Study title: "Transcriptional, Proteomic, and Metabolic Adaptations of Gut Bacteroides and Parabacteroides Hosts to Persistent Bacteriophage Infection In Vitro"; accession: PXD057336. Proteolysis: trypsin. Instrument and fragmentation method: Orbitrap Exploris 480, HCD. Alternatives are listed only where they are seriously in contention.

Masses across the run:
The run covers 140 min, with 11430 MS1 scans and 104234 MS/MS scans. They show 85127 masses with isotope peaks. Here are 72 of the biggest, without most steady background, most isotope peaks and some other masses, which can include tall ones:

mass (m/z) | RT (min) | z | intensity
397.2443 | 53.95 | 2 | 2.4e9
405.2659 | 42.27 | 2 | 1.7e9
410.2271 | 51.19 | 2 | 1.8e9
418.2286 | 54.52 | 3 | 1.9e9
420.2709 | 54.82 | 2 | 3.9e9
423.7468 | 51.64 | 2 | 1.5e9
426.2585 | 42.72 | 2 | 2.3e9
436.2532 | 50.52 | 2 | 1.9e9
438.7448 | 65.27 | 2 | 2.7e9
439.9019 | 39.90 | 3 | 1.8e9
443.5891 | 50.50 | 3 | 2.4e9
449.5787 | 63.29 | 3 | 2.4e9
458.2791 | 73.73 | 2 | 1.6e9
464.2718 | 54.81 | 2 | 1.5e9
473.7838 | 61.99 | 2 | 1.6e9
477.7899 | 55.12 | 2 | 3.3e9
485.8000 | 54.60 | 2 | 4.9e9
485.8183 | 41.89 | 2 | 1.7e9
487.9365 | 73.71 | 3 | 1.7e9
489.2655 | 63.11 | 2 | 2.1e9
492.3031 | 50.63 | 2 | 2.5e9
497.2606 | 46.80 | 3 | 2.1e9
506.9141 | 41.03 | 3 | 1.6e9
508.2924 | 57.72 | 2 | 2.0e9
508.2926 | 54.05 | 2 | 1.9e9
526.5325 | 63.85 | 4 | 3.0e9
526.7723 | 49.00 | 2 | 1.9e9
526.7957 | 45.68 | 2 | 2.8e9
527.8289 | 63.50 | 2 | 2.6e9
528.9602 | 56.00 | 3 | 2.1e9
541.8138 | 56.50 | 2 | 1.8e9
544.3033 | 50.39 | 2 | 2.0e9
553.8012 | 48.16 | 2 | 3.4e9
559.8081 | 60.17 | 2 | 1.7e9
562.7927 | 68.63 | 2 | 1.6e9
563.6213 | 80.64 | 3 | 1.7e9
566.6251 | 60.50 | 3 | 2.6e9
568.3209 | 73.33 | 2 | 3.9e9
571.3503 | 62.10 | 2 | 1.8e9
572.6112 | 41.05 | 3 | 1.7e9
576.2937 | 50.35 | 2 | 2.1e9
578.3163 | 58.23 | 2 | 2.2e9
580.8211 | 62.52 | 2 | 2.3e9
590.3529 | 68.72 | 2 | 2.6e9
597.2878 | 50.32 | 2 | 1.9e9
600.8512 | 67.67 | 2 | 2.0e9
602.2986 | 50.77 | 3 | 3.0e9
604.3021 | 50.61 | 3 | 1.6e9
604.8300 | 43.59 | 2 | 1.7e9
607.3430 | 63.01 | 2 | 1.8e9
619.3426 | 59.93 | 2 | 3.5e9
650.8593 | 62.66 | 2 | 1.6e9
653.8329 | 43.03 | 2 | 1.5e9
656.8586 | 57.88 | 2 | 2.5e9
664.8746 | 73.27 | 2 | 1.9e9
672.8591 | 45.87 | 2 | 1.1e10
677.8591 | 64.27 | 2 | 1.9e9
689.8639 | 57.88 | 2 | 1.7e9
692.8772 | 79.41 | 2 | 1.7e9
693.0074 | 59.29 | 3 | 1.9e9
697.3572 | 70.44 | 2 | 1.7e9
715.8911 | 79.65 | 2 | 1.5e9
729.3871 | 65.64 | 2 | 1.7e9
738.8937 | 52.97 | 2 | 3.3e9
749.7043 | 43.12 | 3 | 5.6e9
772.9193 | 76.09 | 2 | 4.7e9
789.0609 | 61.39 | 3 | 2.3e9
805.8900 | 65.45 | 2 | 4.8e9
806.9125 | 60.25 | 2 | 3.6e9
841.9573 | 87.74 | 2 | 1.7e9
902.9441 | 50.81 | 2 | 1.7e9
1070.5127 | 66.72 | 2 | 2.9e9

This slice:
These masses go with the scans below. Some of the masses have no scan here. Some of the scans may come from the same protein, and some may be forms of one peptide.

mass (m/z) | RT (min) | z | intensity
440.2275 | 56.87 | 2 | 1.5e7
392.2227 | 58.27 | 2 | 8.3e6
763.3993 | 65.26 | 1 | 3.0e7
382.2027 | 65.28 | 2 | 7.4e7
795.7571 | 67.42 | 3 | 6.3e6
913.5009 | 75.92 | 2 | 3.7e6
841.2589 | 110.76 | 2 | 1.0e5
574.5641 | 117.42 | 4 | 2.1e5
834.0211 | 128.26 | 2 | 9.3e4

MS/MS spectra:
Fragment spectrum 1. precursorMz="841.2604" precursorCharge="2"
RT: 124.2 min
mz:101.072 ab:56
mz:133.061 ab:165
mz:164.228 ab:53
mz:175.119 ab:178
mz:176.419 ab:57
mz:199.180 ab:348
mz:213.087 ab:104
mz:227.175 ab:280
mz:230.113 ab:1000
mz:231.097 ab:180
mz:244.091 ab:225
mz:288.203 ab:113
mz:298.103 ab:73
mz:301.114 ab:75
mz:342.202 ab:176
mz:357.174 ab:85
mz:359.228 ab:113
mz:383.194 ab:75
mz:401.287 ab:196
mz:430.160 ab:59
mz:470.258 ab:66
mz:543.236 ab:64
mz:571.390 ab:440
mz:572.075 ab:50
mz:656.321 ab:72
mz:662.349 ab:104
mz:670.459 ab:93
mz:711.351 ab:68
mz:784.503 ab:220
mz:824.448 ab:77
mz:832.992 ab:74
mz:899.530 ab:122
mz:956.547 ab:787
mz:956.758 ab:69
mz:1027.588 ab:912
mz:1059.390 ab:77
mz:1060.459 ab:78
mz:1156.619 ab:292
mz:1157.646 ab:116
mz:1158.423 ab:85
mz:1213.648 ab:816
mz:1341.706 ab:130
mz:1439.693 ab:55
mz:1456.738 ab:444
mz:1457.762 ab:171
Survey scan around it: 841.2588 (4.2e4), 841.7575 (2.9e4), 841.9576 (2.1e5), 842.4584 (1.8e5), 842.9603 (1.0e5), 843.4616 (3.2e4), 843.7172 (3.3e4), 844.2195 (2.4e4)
What it could be: unidentified
A peptide near this m/z would explain some peaks: LLDQGEAGDNVGLLLR/2 at m/z 841.96, with 175.119 [y1], 227.175 [b2], 288.203 [y2], 342.202 [b3], 401.287 [y3], 470.258 [b4], 571.390 [y5], 656.321 [b6], 670.459 [y6], 784.503 [y7], 899.530 [y8], 956.547 [y9], 1027.588 [y10], 1213.648 [y12], 1341.706 [y13], 1456.738 [y14]

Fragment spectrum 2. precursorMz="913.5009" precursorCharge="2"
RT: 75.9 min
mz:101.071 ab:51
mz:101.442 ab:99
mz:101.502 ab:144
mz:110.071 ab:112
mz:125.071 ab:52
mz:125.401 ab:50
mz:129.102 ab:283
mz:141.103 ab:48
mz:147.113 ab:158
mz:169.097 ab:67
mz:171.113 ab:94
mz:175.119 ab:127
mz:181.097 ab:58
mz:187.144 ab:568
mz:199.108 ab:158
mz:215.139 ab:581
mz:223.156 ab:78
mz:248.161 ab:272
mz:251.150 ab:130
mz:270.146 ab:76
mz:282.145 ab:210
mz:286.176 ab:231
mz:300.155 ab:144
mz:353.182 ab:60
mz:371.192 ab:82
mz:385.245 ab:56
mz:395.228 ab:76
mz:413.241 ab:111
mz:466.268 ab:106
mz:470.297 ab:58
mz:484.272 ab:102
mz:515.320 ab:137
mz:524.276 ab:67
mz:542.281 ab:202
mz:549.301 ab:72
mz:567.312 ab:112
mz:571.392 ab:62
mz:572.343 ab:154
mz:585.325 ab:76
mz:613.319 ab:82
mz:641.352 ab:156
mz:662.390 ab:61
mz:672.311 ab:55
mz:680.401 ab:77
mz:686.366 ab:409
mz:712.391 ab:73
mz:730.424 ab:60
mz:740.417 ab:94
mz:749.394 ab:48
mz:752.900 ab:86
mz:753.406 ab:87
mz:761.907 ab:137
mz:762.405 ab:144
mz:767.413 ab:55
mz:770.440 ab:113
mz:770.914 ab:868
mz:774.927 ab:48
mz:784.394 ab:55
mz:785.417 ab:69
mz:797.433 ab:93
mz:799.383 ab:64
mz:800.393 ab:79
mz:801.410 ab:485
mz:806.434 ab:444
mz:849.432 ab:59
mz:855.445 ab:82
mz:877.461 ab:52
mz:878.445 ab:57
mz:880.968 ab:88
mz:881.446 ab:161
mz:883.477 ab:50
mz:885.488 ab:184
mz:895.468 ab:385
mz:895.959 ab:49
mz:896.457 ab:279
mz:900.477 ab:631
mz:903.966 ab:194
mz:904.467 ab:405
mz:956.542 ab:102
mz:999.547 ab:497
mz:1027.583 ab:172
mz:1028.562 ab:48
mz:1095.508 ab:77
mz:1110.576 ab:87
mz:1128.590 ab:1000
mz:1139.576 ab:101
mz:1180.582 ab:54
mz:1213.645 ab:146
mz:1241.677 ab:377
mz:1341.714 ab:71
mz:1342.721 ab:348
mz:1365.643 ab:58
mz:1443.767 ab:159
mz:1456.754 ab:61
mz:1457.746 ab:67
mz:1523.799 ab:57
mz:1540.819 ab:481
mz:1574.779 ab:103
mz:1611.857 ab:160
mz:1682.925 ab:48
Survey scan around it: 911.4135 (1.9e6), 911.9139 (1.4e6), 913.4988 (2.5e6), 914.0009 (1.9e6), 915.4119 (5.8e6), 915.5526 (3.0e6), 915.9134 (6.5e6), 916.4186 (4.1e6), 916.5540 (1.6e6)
What it could be: {"TIAPTTIEVVDNGPGITK": 0.99}
Peak annotations: 147.113 [y1], 248.161 [y2], 515.320 [y5], 572.343 [y6], 801.410 [y8], 900.477 [y9], 999.547 [y10], 1128.590 [y11], 1241.677 [y12], 1342.721 [y13], 1443.767 [y14], 1540.819 [y15], 770.914 [y15(2+)], 1611.857 [y16], 806.434 [y16(2+)], 215.139 [b2], 286.176 [b3], 484.272 [b5], 585.325 [b6], 129.102 [y1-18], 1110.576 [y11-18], 1523.799 [y15-17], 761.907 [y15-18(2+)], 762.405 [y15-17(2+)], 797.433 [y16-18(2+)], 466.268 [b5-18], 567.312 [b6-18], 680.401 [b7-18], 187.144 [a2], 141.103 [int. AP-28], 169.097 [int. AP], 171.113 [int. GI], 181.097 [int. PT-18], 199.108 [int. PT], 270.146 [int. APT], 282.145 [int. PTT-18], 300.155 [int. PTT], 371.192 [int. APTT], 413.241 [int. PTTI], 542.281 [int. PTTIE], 641.352 [int. PTTIEV]

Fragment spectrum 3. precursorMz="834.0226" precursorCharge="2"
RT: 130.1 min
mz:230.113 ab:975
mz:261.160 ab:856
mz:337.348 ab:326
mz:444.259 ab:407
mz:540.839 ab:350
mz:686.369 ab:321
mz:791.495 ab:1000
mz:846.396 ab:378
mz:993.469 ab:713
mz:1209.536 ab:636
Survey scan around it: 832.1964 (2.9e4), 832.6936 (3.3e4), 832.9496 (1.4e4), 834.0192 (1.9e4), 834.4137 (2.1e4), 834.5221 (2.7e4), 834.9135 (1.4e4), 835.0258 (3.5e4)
What it could be: {"FIPPIRRIAIETLK": 0.60}
Peak annotations: 261.160 [b2]

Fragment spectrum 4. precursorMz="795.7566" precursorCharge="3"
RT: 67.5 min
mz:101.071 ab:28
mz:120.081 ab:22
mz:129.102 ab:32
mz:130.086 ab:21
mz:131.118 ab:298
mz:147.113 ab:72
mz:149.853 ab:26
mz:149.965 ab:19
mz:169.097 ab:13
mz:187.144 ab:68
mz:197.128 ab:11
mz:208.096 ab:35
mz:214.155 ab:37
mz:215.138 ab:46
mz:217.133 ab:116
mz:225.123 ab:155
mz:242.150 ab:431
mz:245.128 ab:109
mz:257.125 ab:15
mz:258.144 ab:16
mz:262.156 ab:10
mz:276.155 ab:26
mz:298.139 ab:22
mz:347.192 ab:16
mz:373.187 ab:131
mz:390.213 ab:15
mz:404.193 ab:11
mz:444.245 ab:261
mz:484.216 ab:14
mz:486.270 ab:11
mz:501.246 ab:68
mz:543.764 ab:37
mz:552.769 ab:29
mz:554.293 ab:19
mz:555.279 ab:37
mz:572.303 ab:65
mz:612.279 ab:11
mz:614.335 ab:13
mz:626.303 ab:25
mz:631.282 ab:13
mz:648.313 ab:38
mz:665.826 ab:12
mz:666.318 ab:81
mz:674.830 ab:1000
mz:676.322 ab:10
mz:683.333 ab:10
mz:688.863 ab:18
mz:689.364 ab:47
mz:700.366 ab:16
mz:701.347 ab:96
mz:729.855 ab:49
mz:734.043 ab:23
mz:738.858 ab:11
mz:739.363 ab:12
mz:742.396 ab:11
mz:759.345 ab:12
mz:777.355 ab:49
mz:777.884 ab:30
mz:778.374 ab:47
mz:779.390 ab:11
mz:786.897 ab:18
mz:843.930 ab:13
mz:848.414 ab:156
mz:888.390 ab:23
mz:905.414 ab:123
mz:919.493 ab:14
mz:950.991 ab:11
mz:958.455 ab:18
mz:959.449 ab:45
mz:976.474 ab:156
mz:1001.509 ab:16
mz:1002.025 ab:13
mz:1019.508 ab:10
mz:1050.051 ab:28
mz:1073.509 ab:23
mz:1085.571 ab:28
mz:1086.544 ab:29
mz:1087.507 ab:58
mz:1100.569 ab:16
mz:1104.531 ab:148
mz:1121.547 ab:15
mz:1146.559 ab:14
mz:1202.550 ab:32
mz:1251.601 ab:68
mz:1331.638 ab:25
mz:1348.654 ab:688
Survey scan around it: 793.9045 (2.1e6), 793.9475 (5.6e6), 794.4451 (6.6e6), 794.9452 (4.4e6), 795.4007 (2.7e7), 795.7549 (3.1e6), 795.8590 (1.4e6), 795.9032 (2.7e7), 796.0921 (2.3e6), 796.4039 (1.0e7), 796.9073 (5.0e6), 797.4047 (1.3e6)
What it could be: {"TIAPTTIEVVDNGPGITKETEAK picked at isotope +1": 0.85}
Peak annotations: 147.113 [y1], 347.192 [y3], 919.493 [y8], 843.930 [y16(2+)], 950.991 [y18(2+)], 1001.509 [y19(2+)], 1050.051 [y20(2+)], 700.366 [y20(3+)], 1085.571 [y21(2+)], 215.138 [b2], 129.102 [y1-18], 130.086 [y1-17], 197.128 [b2-18], 187.144 [a2]

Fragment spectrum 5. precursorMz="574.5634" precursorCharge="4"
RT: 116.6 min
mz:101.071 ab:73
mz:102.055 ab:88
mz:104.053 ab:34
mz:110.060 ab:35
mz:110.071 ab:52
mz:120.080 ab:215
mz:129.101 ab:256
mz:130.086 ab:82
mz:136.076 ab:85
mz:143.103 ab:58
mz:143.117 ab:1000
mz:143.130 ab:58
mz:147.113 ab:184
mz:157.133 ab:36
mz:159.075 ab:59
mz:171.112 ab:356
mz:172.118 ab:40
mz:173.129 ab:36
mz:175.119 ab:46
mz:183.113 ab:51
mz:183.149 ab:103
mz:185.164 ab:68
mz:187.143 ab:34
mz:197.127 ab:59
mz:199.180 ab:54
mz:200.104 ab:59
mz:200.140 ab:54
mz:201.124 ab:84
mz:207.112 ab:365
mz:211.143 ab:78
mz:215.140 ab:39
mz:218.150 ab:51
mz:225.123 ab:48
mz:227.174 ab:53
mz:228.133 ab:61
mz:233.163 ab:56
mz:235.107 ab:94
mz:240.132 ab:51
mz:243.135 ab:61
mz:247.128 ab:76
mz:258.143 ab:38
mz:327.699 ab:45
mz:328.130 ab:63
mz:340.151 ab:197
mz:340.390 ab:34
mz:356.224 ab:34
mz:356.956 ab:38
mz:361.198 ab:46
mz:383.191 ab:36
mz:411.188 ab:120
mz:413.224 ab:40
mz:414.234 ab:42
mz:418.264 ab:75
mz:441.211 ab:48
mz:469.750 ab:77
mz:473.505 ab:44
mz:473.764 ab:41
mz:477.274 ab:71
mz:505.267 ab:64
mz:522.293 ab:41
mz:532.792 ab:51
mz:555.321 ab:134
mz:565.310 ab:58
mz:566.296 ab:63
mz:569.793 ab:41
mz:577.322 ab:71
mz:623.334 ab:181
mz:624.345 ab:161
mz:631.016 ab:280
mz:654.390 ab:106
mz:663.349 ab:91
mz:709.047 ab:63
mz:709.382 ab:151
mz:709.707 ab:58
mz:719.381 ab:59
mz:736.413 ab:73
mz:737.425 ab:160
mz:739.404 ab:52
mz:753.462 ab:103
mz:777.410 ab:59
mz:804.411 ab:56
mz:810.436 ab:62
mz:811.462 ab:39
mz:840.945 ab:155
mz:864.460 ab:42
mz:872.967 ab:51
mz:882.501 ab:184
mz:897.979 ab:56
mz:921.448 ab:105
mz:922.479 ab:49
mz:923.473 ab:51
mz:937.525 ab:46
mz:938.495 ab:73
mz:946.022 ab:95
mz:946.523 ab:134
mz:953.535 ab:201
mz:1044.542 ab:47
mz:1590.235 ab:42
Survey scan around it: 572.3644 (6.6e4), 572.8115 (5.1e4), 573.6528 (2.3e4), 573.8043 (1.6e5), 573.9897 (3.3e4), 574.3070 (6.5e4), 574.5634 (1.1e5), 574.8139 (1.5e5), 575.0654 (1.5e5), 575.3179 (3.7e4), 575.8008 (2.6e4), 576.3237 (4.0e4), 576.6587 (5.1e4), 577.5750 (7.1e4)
What it could be: {"AVSFPIKDLGDAQAEVVHSLAK": 0.99}
Peak annotations: 147.113 [y1], 218.150 [y2], 418.264 [y4], 555.321 [y5], 654.390 [y6], 327.699 [y6(2+)], 753.462 [y7], 882.501 [y8], 953.535 [y9], 477.274 [y9(2+)], 361.198 [y10(3+)], 719.381 [y14(2+)], 840.945 [y16(2+)], 946.022 [y18(2+)], 631.016 [y18(3+)], 709.047 [y20(3+)], 171.112 [b2], 258.143 [b3], 129.101 [y1-18], 130.086 [y1-17], 200.140 [y2-18], 201.124 [y2-17], 532.792 [y10-17(2+)], 240.132 [b3-18], 663.349 [b13-17(2+)], 143.117 [a2], 183.149 [int. PI-28], 200.104 [int. AQ], 207.112 [int. SF-28], 211.143 [int. PI], 235.107 [int. SF], 414.234 [int. KDLG], 101.071 [imm(Q)], 102.055 [imm(E)], 110.071 [imm(H)], 120.080 [imm(F)], 172.118 [b2 iso1], 709.382 [y20(3+) iso1], 946.523 [y18(2+) iso1]

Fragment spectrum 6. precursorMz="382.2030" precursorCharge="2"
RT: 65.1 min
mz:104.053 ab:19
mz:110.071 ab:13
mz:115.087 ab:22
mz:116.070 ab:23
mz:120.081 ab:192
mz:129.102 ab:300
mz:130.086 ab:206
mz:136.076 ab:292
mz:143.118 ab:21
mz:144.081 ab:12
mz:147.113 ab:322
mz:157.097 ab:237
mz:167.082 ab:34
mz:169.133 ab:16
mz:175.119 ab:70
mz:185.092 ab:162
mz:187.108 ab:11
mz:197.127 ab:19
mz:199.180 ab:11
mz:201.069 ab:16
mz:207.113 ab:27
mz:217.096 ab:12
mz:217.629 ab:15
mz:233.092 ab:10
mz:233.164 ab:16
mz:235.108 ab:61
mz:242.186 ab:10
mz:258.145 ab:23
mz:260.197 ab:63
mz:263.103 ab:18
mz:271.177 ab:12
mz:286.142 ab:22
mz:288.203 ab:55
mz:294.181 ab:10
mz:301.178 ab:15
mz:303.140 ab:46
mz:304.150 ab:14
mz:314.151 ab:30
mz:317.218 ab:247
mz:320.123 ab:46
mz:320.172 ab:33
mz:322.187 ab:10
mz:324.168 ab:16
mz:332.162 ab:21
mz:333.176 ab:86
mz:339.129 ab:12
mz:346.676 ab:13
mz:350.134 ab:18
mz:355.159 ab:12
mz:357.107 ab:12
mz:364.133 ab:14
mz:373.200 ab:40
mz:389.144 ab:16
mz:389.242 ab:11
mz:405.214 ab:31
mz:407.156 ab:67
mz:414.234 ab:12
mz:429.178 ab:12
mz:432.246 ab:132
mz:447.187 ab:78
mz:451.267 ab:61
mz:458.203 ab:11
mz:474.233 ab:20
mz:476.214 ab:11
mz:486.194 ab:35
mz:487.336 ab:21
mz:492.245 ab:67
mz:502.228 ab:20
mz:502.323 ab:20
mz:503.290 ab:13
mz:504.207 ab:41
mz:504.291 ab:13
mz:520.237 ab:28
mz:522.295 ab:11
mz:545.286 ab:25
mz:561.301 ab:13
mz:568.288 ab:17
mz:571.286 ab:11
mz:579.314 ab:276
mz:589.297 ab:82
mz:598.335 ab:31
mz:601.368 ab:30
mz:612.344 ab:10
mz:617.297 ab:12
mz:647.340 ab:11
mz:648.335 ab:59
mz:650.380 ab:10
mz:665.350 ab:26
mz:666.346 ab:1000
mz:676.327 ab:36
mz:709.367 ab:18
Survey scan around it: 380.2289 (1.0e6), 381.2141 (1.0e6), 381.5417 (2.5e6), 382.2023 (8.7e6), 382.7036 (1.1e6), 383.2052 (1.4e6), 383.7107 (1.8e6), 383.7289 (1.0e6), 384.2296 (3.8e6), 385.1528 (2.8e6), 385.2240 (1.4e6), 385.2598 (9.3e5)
What it could be: {"AM[Oxidation]IDGLK": 0.90}
Peak annotations: 147.113 [y1], 260.197 [y2], 317.218 [y3], 432.246 [y4], 332.162 [b3], 447.187 [b4], 504.207 [b5], 617.297 [b6], 129.102 [y1-18], 130.086 [y1-17], 242.186 [y2-18], 414.234 [y4-18], 201.069 [b2-18], 314.151 [b3-18], 429.178 [b4-18], 476.214 [a5], 373.200 [prec-18(2+)], 286.142 [int. IDG], 104.053 [imm(M)]

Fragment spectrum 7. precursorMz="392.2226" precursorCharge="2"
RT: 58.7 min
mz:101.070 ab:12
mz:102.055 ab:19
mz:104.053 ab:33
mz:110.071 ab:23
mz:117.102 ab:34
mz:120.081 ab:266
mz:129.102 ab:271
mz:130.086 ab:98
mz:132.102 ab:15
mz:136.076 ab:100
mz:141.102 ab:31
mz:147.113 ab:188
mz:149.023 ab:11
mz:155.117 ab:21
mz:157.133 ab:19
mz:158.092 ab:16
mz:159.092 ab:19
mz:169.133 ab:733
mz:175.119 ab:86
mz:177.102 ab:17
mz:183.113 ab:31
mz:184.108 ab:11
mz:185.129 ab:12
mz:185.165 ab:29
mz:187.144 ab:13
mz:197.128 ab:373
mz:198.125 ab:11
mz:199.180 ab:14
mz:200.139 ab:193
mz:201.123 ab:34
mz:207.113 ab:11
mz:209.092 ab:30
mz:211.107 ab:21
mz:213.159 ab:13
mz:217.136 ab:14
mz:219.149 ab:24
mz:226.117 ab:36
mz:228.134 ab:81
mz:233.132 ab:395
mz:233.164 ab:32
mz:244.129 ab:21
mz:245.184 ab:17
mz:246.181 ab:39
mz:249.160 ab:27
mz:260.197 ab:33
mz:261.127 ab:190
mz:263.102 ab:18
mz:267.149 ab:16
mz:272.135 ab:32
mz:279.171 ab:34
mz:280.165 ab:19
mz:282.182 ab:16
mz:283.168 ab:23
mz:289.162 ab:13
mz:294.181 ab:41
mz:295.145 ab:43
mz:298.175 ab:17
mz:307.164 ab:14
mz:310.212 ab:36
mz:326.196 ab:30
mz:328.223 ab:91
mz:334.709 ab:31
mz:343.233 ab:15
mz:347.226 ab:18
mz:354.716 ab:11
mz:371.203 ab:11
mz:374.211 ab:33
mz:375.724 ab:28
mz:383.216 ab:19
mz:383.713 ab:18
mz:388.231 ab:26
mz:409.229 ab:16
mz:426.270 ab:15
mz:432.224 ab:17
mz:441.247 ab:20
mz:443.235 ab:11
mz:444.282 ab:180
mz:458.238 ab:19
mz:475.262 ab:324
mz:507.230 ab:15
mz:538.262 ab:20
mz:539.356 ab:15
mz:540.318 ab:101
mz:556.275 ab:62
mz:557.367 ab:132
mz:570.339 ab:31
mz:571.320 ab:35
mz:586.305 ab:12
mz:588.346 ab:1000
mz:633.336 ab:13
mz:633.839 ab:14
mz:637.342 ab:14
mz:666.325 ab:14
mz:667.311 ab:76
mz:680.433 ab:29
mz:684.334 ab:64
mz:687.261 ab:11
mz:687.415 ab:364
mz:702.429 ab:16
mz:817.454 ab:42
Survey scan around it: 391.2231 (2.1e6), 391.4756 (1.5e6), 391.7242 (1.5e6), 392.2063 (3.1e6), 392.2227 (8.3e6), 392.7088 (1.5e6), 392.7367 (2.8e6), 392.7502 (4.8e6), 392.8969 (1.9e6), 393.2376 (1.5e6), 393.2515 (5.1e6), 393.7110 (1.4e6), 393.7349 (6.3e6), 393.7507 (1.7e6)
What it could be: none found

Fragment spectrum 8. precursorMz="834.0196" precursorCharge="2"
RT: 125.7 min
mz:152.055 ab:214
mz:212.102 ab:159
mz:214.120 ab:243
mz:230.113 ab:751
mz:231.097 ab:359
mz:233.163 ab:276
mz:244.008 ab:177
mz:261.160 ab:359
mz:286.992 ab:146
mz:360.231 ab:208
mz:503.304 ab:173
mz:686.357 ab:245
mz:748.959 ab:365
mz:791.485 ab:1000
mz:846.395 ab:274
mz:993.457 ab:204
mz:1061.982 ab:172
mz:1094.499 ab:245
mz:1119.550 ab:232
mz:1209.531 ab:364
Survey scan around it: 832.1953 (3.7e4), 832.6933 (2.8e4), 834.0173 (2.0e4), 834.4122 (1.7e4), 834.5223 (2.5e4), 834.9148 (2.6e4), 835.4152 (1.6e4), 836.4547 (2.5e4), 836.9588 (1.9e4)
What it could be: {"FIPPIRRIAIETLK": 0.60}
Peak annotations: 261.160 [b2], 233.163 [a2]
Probable co-eluting peptide: LFVVDTFC[Carbamidomethyl]GANPATR/2 at m/z 834.41, with 360.231 [b3], 686.357 [y7], 993.457 [y9], 1094.499 [y10], 1209.531 [y11]

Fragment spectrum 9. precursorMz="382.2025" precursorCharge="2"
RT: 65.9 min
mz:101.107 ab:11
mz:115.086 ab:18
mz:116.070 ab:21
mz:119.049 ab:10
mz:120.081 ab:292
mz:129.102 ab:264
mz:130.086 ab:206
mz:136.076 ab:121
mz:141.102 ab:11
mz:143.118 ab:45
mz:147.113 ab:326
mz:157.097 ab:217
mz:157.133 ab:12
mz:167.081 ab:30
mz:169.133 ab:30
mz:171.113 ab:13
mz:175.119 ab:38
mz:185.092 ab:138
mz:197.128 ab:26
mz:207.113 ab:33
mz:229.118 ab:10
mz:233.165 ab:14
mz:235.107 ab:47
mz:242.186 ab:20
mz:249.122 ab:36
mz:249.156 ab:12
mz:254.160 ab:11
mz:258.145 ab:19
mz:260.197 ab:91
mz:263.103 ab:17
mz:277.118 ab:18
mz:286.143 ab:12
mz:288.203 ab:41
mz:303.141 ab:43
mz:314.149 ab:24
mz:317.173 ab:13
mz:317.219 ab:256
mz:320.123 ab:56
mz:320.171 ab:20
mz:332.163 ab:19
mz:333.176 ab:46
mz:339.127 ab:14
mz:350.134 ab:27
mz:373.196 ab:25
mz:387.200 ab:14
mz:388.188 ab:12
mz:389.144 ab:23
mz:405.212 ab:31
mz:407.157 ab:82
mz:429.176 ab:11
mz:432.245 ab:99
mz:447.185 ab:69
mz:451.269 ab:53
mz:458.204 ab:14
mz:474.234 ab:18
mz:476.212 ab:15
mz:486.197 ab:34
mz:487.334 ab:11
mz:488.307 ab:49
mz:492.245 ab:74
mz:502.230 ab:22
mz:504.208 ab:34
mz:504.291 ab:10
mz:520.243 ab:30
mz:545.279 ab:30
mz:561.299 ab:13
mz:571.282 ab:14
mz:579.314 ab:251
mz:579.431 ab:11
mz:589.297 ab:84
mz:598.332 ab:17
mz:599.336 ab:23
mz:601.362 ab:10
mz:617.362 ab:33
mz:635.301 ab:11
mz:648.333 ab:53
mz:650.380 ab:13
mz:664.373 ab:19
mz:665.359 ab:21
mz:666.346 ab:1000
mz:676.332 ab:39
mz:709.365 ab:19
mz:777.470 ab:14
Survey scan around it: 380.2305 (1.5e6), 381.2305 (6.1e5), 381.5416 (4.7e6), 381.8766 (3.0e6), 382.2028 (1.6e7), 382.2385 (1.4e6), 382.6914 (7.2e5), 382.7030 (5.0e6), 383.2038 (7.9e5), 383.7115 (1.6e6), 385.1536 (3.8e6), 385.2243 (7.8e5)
Same precursor as scan 6. The peaks in common include that scan's b3, b4, b5, y1, y2, y3 and y4.
What it could be: {"AM[Oxidation]IDGLK": 0.80}
Peak annotations: 147.113 [y1], 260.197 [y2], 317.219 [y3], 432.245 [y4], 332.163 [b3], 447.185 [b4], 504.208 [b5], 129.102 [y1-18], 130.086 [y1-17], 242.186 [y2-18], 314.149 [b3-18], 429.176 [b4-18], 486.197 [b5-18], 373.196 [prec-18(2+)], 101.107 [imm(K)]

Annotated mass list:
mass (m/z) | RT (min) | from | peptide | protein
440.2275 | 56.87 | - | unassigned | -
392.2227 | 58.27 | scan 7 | unassigned | -
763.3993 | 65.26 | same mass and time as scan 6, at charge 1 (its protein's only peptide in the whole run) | AM[Oxidation]IDGLK | DUF3868 domain-containing protein (A0A4Q5HEB1) (rests on one peptide)
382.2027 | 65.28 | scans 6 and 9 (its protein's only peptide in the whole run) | AM[Oxidation]IDGLK | DUF3868 domain-containing protein (A0A4Q5HEB1) (rests on one peptide)
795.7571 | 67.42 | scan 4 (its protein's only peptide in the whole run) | TIAPTTIEVVDNGPGITKETEAK picked at isotope +1 | glnL (rests on one peptide)
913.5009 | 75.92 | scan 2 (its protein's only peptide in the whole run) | TIAPTTIEVVDNGPGITK | glnL (rests on one peptide)
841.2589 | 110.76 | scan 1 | unassigned | -
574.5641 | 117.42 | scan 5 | AVSFPIKDLGDAQAEVVHSLAK | asnA
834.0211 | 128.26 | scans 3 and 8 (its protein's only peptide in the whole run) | FIPPIRRIAIETLK (uncertain) | DUF4974 domain-containing protein (A0A7L5EFJ6), if the peptide is right (rests on one peptide)

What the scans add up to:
- Scans 2 and 4: 2 peptides of histidine kinase (glnL, A0A6N2SXX3, Bacteroides intestinalis). These scans cover residues 367-389 of its 437 residues.